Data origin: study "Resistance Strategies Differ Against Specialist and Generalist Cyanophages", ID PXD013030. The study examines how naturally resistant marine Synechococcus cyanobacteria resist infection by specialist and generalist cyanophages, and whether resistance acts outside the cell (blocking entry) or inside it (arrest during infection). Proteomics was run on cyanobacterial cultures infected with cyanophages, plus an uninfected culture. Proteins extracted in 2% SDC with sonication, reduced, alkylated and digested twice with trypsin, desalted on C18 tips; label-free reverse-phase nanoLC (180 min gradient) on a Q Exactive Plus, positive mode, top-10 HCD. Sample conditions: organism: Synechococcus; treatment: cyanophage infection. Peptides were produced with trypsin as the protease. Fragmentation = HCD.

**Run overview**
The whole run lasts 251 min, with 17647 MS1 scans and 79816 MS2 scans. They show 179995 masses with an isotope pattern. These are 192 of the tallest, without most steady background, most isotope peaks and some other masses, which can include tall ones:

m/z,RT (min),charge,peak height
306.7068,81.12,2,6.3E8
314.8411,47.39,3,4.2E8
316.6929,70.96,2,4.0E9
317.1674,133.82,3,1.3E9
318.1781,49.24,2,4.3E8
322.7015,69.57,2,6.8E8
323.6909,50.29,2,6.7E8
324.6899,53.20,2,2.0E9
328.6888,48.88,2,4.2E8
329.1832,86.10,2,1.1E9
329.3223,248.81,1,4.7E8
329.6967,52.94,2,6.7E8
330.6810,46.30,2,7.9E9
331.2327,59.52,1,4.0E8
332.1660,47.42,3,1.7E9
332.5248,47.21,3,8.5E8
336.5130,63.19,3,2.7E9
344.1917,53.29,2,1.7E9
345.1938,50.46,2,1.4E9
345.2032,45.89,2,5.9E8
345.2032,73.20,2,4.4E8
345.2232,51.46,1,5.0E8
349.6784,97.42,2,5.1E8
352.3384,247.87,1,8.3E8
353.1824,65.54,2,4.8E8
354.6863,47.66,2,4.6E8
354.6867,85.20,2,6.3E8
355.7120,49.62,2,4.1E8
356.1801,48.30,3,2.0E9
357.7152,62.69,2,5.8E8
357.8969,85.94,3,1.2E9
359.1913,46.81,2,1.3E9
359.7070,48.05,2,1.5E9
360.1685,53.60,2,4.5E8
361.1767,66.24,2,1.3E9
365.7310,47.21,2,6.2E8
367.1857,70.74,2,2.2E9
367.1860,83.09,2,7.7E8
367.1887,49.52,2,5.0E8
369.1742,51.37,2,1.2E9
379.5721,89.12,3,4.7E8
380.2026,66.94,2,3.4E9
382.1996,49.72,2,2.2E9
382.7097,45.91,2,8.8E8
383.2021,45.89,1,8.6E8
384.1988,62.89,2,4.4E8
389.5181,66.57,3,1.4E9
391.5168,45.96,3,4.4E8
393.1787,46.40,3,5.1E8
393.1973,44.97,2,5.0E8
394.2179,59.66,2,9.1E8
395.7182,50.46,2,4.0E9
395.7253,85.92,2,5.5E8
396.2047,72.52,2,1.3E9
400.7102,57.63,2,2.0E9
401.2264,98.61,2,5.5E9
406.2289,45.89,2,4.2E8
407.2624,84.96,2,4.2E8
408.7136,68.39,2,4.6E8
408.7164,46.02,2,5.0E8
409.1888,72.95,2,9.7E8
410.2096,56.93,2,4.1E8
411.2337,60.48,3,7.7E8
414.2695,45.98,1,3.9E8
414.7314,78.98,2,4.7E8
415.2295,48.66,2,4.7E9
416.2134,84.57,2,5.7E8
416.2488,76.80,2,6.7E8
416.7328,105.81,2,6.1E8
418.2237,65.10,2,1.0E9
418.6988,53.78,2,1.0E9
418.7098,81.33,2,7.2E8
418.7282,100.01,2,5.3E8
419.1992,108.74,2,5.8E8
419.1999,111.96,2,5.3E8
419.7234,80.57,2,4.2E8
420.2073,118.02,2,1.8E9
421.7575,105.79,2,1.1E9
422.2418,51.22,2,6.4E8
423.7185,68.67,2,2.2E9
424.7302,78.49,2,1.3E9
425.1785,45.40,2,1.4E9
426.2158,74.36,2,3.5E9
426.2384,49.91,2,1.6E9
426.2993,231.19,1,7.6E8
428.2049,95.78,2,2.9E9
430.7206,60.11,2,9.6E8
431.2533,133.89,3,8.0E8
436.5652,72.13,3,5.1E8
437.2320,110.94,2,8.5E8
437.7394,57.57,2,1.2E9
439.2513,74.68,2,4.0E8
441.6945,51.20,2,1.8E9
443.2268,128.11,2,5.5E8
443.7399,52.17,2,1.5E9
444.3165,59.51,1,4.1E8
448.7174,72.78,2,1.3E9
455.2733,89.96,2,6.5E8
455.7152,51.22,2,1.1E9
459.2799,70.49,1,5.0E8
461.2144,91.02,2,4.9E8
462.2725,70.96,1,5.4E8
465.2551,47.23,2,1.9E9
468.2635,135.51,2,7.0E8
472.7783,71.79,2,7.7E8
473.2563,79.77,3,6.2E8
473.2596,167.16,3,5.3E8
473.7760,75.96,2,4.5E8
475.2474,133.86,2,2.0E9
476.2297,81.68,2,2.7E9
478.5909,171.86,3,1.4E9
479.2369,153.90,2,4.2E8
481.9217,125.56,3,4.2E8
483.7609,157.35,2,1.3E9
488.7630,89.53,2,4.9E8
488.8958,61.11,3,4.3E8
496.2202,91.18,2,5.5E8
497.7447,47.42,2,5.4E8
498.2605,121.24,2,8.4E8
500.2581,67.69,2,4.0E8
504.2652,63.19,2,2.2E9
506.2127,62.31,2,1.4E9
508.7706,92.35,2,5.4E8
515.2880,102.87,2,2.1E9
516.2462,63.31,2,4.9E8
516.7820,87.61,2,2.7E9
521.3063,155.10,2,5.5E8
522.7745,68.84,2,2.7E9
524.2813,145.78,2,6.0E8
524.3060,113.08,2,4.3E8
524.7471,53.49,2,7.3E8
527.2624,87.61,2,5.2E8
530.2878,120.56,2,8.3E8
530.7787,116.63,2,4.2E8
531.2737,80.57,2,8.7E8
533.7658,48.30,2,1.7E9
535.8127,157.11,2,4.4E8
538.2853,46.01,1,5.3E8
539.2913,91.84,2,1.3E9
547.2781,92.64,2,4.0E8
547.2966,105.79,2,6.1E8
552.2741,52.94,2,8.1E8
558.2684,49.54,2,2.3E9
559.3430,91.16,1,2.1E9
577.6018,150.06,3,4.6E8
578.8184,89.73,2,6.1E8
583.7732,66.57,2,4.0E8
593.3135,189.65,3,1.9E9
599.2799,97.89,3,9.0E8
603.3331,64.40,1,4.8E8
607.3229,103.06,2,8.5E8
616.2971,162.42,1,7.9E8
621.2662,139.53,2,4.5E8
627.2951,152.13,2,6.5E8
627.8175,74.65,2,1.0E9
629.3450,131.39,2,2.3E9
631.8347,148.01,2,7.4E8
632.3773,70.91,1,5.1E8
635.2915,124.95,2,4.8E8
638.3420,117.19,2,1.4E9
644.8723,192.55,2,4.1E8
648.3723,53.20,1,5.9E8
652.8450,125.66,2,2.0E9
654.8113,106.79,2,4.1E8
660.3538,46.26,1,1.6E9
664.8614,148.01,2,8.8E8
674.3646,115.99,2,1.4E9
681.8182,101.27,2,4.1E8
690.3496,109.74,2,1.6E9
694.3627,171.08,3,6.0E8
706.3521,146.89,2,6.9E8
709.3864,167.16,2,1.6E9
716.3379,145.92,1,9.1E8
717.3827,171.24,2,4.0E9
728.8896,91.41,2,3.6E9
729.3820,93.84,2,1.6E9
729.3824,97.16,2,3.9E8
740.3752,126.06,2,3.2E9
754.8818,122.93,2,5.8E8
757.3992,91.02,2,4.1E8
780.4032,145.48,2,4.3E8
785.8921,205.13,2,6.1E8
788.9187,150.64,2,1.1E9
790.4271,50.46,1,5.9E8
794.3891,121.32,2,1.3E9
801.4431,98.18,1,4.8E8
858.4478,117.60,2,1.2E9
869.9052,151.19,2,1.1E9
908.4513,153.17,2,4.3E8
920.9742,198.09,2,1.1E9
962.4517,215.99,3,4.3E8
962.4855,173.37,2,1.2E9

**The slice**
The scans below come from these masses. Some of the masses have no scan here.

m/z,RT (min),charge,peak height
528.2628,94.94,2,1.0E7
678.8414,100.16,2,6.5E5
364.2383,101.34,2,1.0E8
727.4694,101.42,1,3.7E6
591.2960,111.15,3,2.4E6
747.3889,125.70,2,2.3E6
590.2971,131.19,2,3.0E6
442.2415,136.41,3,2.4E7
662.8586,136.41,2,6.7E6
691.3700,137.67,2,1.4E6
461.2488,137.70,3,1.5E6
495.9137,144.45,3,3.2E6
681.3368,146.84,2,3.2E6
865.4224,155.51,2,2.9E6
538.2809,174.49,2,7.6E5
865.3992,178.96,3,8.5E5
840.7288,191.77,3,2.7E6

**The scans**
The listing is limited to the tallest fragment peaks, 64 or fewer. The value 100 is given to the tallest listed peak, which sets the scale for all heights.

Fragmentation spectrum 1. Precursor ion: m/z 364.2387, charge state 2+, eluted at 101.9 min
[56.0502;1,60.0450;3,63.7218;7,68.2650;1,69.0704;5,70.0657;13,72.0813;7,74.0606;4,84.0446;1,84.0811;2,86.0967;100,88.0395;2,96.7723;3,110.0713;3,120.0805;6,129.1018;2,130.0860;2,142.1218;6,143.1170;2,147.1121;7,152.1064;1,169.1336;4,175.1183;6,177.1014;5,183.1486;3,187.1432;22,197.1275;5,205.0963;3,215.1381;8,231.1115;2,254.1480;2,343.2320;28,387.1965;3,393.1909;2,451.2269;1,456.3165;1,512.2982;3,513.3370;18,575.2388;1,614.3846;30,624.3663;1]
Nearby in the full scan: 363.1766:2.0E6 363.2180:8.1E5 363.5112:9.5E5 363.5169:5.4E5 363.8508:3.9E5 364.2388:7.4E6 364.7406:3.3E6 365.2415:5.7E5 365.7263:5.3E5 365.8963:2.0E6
Assignment: ITGLPVK (very high, 99%)
Ion assignments:
70.0657  imm P
72.0813  imm V
74.0606  imm T
84.0811  imm K-NH3
86.0967  imm L/I
129.1018  y1-H2O
130.0860  y1-NH3
147.1121  y1
187.1432  a2
197.1275  b2-H2O
215.1381  b2
254.1480  b3-H2O
343.2320  y3
456.3165  y4
513.3370  y5
614.3846  y6

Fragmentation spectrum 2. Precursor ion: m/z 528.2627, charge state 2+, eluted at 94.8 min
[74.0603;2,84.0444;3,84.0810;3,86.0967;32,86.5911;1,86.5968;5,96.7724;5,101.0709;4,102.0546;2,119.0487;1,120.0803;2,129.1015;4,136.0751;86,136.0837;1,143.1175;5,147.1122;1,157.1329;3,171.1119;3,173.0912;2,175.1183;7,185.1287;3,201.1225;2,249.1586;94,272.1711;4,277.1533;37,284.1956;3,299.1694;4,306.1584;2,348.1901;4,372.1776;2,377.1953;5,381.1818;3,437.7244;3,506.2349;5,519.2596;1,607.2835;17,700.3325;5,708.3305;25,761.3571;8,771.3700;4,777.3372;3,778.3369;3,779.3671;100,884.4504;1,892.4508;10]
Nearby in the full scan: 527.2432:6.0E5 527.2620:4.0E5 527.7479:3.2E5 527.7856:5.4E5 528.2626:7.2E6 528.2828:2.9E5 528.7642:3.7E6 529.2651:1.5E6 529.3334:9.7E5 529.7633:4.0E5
Assignment: YLATTEAMR (very high, 99%)
Ion assignments:
74.0603  imm T
84.0444  imm E-H2O
86.0967  imm L/I
102.0546  imm E
136.0751  imm Y
157.1329  internal LA-CO
173.0912  internal AT
175.1183  y1
185.1287  internal LA
249.1586  a2
277.1533  b2
306.1584  y2
348.1901  b3
377.1953  y3
381.1818  y7-H2O++
437.7244  y8-H2O++
506.2349  y4
519.2596  prec-H2O++
607.2835  y5
708.3305  y6
761.3571  y7-H2O
779.3671  y7
892.4508  y8

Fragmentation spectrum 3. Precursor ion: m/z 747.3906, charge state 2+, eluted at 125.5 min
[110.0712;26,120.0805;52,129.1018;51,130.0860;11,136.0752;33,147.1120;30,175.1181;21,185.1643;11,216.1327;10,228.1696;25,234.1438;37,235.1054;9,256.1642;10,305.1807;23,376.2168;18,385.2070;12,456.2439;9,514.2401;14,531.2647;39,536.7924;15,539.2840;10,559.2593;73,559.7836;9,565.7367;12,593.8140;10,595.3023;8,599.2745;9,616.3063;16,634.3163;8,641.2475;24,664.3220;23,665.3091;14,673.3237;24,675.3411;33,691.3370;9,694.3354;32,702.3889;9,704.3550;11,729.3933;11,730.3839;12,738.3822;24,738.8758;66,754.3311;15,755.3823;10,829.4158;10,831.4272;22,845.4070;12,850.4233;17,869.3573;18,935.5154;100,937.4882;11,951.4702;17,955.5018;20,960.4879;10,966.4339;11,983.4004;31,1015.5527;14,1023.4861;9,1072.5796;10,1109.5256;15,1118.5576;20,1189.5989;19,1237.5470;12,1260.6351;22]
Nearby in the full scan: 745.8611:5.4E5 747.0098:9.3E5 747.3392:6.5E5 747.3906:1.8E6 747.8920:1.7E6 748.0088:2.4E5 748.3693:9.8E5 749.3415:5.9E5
Assignment: (pyro)-QPVNHPVSLYAASK (very high, 99%)
Ion assignments:
110.0712  imm H
129.1018  y1-H2O
130.0860  y1-NH3
136.0752  imm Y
147.1120  y1
216.1327  y2-H2O
234.1438  y2
235.1054  internal YA
305.1807  y3
376.2168  y4
531.2647  a5
536.7924  y10++
539.2840  y5
559.2593  b5
559.7836  b10++
593.8140  y11++
595.3023  b11++
738.3822  prec-H2O++
738.8758  prec-NH3++
755.3823  b7
935.5154  y9
937.4882  b9-H2O
955.5018  b9
1072.5796  y10
1118.5576  b10
1189.5989  b11
1260.6351  b12
Looks chimeric with: HTDATDIDNFSATSVTNNSTK/3 at m/z 747.01, with b6 641.2475, y6 664.3220, b7 754.3311, y8 850.4233, b8 869.3573, y9 951.4702, b9 983.4004

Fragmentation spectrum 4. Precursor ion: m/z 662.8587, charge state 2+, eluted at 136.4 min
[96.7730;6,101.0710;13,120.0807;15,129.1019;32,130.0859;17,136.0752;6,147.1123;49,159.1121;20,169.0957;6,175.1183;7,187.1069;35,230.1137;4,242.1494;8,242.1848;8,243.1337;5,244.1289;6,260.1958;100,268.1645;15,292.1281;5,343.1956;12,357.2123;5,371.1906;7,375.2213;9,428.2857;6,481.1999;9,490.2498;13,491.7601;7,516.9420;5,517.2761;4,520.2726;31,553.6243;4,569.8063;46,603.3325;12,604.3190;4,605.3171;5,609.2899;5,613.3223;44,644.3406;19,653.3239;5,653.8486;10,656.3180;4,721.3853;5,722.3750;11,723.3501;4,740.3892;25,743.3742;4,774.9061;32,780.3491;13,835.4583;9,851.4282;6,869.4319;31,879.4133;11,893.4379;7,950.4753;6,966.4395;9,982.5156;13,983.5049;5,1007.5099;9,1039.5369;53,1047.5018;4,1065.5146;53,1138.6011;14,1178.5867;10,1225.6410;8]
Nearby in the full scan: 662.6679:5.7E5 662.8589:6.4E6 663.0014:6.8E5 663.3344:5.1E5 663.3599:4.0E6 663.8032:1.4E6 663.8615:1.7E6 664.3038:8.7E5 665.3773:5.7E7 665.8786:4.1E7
Assignment: VSVGLEHIDDIK (very high, 99%)
Ion assignments:
129.1019  y1-H2O
130.0859  y1-NH3
147.1123  y1
159.1121  a2
169.0957  b2-H2O
187.1069  b2
242.1848  y2-H2O
243.1337  internal LE
244.1289  internal SVG
260.1958  y2
268.1645  b3-H2O
343.1956  b4
357.2123  y3-H2O
375.2213  y3
481.1999  internal HIDD
490.2498  y4
491.7601  y8++
520.2726  y9++
569.8063  y10++
603.3325  y5
604.3190  y11-H2O++
613.3223  y11++
653.8486  prec-H2O++
722.3750  b7
740.3892  y6
835.4583  b8
851.4282  y7-H2O
869.4319  y7
982.5156  y8
1039.5369  y9
1047.5018  b10-H2O
1065.5146  b10
1138.6011  y10
1225.6410  y11

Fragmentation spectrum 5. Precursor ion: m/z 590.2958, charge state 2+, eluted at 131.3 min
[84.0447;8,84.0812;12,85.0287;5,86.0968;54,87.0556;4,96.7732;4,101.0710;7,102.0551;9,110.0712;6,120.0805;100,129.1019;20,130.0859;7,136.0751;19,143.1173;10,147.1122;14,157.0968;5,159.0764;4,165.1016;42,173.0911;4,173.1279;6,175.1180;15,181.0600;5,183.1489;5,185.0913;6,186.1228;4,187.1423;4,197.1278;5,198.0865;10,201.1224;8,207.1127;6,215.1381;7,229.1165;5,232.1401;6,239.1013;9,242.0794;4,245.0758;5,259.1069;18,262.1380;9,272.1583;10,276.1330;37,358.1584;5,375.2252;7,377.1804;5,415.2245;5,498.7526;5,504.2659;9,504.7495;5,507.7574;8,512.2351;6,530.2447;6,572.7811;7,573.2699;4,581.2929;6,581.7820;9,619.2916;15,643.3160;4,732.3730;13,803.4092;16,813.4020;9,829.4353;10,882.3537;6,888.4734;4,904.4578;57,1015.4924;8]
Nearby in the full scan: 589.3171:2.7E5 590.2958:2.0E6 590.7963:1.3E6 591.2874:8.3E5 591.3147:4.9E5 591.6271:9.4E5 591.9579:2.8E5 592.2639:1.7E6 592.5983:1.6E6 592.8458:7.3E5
Assignment: FQTAIDEIDK (very high, 99%)
Ion assignments:
84.0447  imm E-H2O
84.0812  imm K-NH3
86.0968  imm L/I
101.0710  imm Q
102.0551  imm E
120.0805  imm F
129.1019  y1-H2O
130.0859  y1-NH3
147.1122  y1
173.0911  internal TA
201.1224  internal ID-CO
229.1165  internal ID
245.0758  internal DE
259.1069  b2-NH3
262.1380  y2
276.1330  b2
358.1584  internal IDE
375.2252  y3
377.1804  b3
504.2659  y4
507.7574  y9-H2O++
581.2929  prec-H2O++
581.7820  prec-NH3++
619.2916  y5
732.3730  y6
803.4092  y7
904.4578  y8

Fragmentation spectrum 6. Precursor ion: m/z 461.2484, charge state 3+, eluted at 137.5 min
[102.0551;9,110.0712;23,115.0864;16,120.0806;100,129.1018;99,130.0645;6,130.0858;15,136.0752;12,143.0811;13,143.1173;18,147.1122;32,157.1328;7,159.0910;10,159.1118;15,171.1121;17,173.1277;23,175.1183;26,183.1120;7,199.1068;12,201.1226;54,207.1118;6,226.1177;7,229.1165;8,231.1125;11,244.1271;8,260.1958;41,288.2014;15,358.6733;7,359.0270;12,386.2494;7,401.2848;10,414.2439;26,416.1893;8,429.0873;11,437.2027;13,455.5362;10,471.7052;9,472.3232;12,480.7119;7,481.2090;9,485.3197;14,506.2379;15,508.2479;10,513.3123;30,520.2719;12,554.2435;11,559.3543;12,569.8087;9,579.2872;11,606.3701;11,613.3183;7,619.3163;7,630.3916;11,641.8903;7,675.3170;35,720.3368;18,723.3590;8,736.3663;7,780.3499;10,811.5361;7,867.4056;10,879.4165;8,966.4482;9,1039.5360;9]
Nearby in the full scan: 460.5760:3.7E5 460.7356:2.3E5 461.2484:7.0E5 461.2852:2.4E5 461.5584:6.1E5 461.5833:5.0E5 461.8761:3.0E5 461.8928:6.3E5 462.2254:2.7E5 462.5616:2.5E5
Compared with scan 4, this peptide measures about 57.02 Da heavier. The peaks in common include scan 4's y1, y2, y9, y9++, y10++ and y11++. Shifted by that mass: that scan's b2 to 244.1271.
Assignment: (cam)-VSVGLEHIDDIK (high, 85%)
Ion assignments:
102.0551  imm E
110.0712  imm H
129.1018  a1
130.0858  y1-NH3
147.1122  y1
226.1177  b2-H2O
244.1271  b2
260.1958  y2
520.2719  y9++
569.8087  y10++
613.3183  y11++
723.3590  y6-NH3
1039.5360  y9

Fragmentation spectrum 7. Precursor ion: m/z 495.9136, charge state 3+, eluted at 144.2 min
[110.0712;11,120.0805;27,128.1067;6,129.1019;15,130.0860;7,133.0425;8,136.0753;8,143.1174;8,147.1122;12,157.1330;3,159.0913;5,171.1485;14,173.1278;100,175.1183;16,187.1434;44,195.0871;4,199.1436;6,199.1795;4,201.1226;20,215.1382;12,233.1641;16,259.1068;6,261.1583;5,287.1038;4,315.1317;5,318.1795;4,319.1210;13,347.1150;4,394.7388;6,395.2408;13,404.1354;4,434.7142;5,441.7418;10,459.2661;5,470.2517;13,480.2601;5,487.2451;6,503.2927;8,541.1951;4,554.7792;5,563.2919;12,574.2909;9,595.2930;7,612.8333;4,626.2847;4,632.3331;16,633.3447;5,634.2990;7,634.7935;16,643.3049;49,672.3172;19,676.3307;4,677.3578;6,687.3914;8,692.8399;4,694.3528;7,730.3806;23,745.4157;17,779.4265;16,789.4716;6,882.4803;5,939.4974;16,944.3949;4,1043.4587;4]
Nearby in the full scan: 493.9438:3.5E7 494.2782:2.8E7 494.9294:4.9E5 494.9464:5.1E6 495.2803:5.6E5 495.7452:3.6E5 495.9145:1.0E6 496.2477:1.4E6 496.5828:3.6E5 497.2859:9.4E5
Assignment: TVC(cam)WGHLETLNR (very high, 99%)
Ion assignments:
110.0712  imm H
133.0425  imm C(cam)
159.0913  imm W
173.1278  a2
175.1183  y1
187.1434  internal TL-CO
195.0871  internal GH
201.1226  b2
215.1382  internal TL
319.1210  internal C(cam)W-CO
347.1150  internal C(cam)W
404.1354  internal C(cam)WG
441.7418  y7++
470.2517  y8++
503.2927  y4
541.1951  internal C(cam)WGH
554.7792  y9-NH3++
563.2919  y9++
632.3331  y5
634.2990  y10-H2O++
634.7935  y10-NH3++
643.3049  y10++
692.8399  y11++
745.4157  y6
882.4803  y7
939.4974  y8

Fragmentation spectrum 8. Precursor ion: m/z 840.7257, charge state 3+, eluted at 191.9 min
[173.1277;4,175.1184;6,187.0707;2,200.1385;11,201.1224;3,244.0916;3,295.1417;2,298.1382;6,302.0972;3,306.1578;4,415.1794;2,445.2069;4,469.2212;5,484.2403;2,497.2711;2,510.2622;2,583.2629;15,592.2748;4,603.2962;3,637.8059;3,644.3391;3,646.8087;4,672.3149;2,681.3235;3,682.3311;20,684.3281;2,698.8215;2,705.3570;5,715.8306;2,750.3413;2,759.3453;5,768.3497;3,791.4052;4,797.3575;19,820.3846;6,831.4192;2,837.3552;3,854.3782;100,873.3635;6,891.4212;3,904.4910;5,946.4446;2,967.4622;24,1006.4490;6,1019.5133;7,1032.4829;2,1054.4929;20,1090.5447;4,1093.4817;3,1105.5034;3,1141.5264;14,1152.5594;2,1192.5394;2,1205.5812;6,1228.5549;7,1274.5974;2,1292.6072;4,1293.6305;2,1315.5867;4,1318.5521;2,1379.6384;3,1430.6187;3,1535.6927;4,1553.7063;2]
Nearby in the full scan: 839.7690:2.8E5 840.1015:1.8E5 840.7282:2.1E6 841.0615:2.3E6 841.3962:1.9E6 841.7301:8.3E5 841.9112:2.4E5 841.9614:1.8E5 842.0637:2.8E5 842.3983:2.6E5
Assignment: AKPAEFFLDADSSSSLGDVNYMR (very high, 99%)
Ion assignments:
173.1277  internal SL-CO
175.1184  y1
187.0707  internal DA
200.1385  b2
201.1224  internal SL
295.1417  internal FF
298.1382  internal PAE
302.0972  internal DAD
306.1578  y2
415.1794  internal LDAD
445.2069  internal PAEF
469.2212  y3
484.2403  y8++
497.2711  b5
510.2622  b9++
583.2629  y4
592.2748  internal PAEFF
603.2962  b11++
637.8059  b12-H2O++
644.3391  b6
646.8087  b12++
681.3235  b13-H2O++
682.3311  y5
705.3570  internal PAEFFL
768.3497  b15-H2O++
791.4052  b7
797.3575  y6
837.3552  y7-NH3
854.3782  y7
904.4910  b8
967.4622  y8
1019.5133  b9
1054.4929  y9
1090.5447  b10
1141.5264  y10
1205.5812  b11
1228.5549  y11
1274.5974  b12-H2O
1292.6072  b12
1315.5867  y12
1379.6384  b13
1430.6187  y13
1535.6927  b15-H2O
1553.7063  b15

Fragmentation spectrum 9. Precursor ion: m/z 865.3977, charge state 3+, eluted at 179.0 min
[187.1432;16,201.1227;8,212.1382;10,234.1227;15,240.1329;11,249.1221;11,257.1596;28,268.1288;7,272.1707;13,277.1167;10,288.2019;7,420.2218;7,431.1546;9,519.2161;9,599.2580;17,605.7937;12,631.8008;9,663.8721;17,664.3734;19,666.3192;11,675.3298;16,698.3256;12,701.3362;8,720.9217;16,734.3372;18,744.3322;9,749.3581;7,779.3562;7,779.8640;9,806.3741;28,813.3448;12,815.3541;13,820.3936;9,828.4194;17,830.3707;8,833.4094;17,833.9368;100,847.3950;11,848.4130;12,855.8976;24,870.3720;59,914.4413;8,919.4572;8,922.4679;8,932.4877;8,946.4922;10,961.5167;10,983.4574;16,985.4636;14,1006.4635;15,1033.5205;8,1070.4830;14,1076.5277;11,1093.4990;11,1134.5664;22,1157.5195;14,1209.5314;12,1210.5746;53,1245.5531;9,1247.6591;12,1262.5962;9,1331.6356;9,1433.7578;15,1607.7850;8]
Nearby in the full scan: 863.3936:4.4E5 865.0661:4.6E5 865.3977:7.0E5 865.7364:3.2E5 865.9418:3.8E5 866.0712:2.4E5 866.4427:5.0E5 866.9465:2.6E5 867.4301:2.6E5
Assignment: AK(cm)PAEFFLDADSSSSLGDVNYM(ox)R (very low, 35%)
Ion assignments:
240.1329  b2-H2O
599.2580  y4
698.3256  y5
749.3581  y6-CH4SO
806.3741  y7-CH4SO
813.3448  y6
870.3720  y7
919.4572  y8-CH4SO
983.4574  y8
1070.4830  y9
1157.5195  y10

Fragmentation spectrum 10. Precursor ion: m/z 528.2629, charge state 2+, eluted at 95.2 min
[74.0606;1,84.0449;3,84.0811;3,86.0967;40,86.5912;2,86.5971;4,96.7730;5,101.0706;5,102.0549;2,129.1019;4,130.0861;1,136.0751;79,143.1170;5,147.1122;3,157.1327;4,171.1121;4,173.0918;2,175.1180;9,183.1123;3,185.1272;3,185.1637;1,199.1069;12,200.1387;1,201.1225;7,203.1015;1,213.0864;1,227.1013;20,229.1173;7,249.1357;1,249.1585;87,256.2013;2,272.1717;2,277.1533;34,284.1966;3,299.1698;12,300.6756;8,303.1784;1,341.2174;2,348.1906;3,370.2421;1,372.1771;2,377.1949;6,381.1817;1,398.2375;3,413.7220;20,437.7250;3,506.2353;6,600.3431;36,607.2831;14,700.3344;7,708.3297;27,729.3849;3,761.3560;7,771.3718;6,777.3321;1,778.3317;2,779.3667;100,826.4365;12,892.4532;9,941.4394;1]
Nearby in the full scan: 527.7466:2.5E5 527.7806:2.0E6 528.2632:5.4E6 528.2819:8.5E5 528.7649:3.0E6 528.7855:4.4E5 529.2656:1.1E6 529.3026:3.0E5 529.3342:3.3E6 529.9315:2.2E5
The same precursor as scan 2 and at about the same time. Shared peaks include scan 2's b3, y1, y3, y4, y5, y6, y7 and y8.
Assignment: YLATTEAMR (very high, 99%)
Ion assignments:
74.0606  imm T
84.0449  imm E-H2O
86.0967  imm L/I
102.0549  imm E
136.0751  imm Y
157.1327  internal LA-CO
173.0918  internal AT
175.1180  y1
185.1272  internal LA
203.1015  internal TT
249.1585  a2
277.1533  b2
348.1906  b3
377.1949  y3
381.1817  y7-H2O++
437.7250  y8-H2O++
506.2353  y4
607.2831  y5
708.3297  y6
761.3560  y7-H2O
779.3667  y7
892.4532  y8

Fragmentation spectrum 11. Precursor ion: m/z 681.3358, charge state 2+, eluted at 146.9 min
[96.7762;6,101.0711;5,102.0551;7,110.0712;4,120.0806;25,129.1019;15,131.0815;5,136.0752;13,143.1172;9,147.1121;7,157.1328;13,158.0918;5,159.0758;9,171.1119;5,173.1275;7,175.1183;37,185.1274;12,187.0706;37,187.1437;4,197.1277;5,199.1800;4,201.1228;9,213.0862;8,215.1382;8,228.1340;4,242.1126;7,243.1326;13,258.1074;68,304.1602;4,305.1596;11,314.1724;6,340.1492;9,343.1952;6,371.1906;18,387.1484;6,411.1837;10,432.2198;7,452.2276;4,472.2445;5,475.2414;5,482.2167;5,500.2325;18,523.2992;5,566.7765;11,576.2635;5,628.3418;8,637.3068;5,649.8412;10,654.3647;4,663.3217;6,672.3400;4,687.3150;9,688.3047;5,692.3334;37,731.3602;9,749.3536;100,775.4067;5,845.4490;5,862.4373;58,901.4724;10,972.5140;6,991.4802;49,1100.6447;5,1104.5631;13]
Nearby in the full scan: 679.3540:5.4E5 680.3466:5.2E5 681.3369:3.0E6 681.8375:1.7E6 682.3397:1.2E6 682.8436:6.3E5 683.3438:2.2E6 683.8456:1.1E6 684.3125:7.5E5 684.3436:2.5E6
Assignment: DAALELGPYGAER (very high, 99%)
Ion assignments:
102.0551  imm E
136.0752  imm Y
143.1172  internal LG-CO
157.1328  internal AL-CO
158.0918  y1-NH3
159.0758  a2
171.1119  internal LG
175.1183  y1
185.1274  internal AL
187.0706  b2
215.1382  internal LE-CO
243.1326  internal LE
258.1074  b3
304.1602  y2
314.1724  internal ALE
343.1952  a4
371.1906  b4
432.2198  y4
500.2325  b5
692.3334  y6
749.3536  y7
862.4373  y8
991.4802  y9
1104.5631  y10

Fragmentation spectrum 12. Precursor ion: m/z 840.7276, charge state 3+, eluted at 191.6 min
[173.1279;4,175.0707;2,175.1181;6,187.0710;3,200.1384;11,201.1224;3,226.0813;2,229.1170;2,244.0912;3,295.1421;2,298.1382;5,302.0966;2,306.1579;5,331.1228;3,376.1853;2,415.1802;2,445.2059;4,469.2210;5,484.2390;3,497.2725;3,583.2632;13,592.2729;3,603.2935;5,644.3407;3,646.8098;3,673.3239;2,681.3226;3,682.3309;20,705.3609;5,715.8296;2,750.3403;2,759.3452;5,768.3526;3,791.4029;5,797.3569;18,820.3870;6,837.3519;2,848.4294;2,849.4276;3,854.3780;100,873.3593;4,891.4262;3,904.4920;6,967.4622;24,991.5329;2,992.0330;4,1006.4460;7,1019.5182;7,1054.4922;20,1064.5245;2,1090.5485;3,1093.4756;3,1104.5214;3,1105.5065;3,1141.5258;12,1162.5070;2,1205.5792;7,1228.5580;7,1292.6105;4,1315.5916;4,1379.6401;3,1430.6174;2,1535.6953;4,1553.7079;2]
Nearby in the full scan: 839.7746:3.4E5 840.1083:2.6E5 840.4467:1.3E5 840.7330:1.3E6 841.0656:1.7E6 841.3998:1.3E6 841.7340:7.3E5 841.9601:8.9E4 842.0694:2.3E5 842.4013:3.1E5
The same precursor as scan 8 and at about the same time. The peaks in common include scan 8's y7, y8, y8++, y9, y10, y11, y12 and y13.
Assignment: AKPAEFFLDADSSSSLGDVNYMR (very high, 99%)
Ion assignments:
173.1279  internal SL-CO
175.0707  internal SS
175.1181  y1
187.0710  internal DA
200.1384  b2
201.1224  internal SL
229.1170  internal LD
295.1421  internal FF
298.1382  internal PAE
302.0966  internal DAD
306.1579  y2
376.1853  internal FLD
415.1802  internal LDAD
445.2059  internal PAEF
469.2210  y3
484.2390  y8++
497.2725  b5
583.2632  y4
592.2729  internal PAEFF
603.2935  b11++
644.3407  b6
646.8098  b12++
681.3226  b13-H2O++
682.3309  y5
705.3609  internal PAEFFL
768.3526  b15-H2O++
791.4029  b7
797.3569  y6
837.3519  y7-NH3
854.3780  y7
904.4920  b8
967.4622  y8
1019.5182  b9
1054.4922  y9
1090.5485  b10
1141.5258  y10
1205.5792  b11
1228.5580  y11
1292.6105  b12
1315.5916  y12
1379.6401  b13
1430.6174  y13
1535.6953  b15-H2O
1553.7079  b15

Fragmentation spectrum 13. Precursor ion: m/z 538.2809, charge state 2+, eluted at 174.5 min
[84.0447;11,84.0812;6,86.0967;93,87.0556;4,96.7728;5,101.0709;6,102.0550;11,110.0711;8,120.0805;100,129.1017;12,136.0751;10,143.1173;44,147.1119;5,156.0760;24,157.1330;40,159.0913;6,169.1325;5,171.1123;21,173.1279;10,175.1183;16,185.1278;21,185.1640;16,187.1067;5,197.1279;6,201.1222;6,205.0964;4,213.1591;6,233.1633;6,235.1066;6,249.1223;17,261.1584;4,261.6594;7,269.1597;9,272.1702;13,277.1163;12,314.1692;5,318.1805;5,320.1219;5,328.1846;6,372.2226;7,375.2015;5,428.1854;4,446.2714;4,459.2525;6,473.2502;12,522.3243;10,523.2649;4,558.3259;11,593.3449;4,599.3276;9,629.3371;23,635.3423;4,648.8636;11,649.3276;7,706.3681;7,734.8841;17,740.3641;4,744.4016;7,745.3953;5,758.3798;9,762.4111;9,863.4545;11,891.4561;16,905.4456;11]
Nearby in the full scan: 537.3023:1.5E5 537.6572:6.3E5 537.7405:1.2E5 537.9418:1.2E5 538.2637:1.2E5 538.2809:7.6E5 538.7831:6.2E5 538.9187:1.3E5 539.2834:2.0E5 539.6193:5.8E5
Assignment: AVFEGVGFIH (very high, 99%)
Ion assignments:
84.0447  imm E-H2O
86.0967  imm L/I
102.0550  imm E
110.0711  imm H
120.0805  imm F
143.1173  a2
156.0760  y1
171.1123  b2
205.0964  internal GF
233.1633  internal FI-CO
249.1223  internal FE-CO
261.1584  internal FI
269.1597  y2
277.1163  internal FE
318.1805  b3
473.2502  y4
629.3371  y6
740.3641  y7-H2O
758.3798  y7
905.4456  y8

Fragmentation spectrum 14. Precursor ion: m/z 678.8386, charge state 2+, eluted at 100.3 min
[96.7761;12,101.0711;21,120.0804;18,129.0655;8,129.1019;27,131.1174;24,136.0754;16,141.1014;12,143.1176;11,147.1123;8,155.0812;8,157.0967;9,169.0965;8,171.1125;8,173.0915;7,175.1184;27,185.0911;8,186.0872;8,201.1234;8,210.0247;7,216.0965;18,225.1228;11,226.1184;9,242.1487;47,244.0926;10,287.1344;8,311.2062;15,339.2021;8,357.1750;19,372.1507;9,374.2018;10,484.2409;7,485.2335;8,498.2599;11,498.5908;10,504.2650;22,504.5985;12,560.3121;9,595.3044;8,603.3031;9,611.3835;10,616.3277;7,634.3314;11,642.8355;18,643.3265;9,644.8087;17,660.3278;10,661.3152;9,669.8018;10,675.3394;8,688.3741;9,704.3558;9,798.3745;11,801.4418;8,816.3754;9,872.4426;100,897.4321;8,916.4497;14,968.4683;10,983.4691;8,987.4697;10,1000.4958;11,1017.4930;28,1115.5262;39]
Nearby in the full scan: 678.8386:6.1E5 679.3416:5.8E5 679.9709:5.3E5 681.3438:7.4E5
Assignment: LQDQPATDLEAR (very high, 99%)
Ion assignments:
101.0711  imm Q
175.1184  y1
225.1228  b2-NH3
242.1487  b2
357.1750  b3
372.1507  internal QDQ
485.2335  b4
603.3031  y5
704.3558  y6
872.4426  y8
983.4691  y9-NH3
1000.4958  y9
1115.5262  y10

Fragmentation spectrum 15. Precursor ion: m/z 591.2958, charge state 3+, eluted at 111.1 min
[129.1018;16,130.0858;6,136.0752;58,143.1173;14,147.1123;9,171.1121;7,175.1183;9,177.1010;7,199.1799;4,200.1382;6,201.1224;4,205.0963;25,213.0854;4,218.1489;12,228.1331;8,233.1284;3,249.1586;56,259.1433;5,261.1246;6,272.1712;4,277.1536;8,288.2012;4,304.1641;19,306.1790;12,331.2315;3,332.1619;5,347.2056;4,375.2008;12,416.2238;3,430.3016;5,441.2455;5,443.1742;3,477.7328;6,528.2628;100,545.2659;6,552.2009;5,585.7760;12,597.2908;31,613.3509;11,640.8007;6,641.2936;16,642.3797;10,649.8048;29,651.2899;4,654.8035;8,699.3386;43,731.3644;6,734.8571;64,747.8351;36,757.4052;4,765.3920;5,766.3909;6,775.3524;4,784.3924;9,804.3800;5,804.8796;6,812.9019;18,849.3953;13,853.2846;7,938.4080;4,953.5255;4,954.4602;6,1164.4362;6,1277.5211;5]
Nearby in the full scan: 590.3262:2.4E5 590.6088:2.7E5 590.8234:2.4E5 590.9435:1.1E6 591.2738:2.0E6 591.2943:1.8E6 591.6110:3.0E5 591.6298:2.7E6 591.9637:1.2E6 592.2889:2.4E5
Assignment: FGVAVQDPETDQGRPR (very high, 99%)
Ion assignments:
143.1173  internal VA-CO
171.1121  internal VA
175.1183  y1
177.1010  a2
200.1382  internal VQ-CO
205.0963  b2
213.0854  internal DP
228.1331  internal VQ
272.1712  y2
304.1641  b3
347.2056  a4
375.2008  b4
443.1742  internal DPET
528.2628  y9++
585.7760  y10++
613.3509  y5
640.8007  y11-H2O++
641.2936  y11-NH3++
649.8048  y11++
699.3386  y12++
734.8571  y13++
784.3924  y14++
812.9019  y15++

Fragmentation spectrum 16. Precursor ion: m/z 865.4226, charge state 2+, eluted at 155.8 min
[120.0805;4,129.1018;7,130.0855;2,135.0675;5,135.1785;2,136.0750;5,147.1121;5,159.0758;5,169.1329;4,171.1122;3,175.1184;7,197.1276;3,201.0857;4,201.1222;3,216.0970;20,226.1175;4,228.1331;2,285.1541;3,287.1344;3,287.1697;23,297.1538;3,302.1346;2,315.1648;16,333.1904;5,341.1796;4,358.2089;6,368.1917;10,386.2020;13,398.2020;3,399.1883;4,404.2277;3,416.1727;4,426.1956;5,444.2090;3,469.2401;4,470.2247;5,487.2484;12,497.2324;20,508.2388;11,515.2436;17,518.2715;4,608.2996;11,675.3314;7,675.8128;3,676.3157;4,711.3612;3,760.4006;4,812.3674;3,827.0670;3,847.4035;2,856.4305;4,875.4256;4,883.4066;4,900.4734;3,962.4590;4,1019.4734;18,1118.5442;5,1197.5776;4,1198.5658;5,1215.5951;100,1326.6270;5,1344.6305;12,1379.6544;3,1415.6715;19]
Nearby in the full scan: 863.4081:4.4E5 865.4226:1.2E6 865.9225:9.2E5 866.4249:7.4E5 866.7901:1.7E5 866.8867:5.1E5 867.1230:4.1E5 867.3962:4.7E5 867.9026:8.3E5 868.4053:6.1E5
Assignment: TGGVAEPVGSDELNAWK (very high, 99%)
Ion assignments:
129.1018  y1-H2O
130.0855  y1-NH3
147.1121  y1
159.0758  b2
169.1329  internal PV-CO
171.1122  internal VA
197.1276  internal PV
201.0857  internal AE
216.0970  b3
228.1331  internal LN
285.1541  internal GGVA
287.1697  a4
297.1538  b4-H2O
315.1648  b4
333.1904  y2
341.1796  internal PVGS
358.2089  a5
368.1917  b5-H2O
386.2020  b5
404.2277  y3
487.2484  a6
497.2324  b6-H2O
515.2436  b6
518.2715  y4
608.2996  y11++
711.3612  b8
760.4006  y6
875.4256  y7
962.4590  y8
1019.4734  y9
1118.5442  y10
1197.5776  y11-H2O
1198.5658  y11-NH3
1215.5951  y11
1344.6305  y12
1415.6715  y13

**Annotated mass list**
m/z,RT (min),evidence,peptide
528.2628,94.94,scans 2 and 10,YLATTEAMR
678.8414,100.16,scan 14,LQDQPATDLEAR
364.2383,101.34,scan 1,ITGLPVK
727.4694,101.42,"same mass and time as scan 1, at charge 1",ITGLPVK
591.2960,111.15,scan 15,FGVAVQDPETDQGRPR
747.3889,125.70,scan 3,(pyro)-QPVNHPVSLYAASK
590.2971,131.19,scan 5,FQTAIDEIDK
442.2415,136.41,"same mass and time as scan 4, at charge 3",VSVGLEHIDDIK
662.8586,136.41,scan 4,VSVGLEHIDDIK
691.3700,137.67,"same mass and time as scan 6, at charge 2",(cam)-VSVGLEHIDDIK
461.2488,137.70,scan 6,(cam)-VSVGLEHIDDIK
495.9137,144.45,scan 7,TVC(cam)WGHLETLNR
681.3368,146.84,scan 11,DAALELGPYGAER
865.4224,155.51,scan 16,TGGVAEPVGSDELNAWK
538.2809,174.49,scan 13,AVFEGVGFIH
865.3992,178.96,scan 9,AK(cm)PAEFFLDADSSSSLGDVNYM(ox)R (only a guess)
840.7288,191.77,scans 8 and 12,AKPAEFFLDADSSSSLGDVNYMR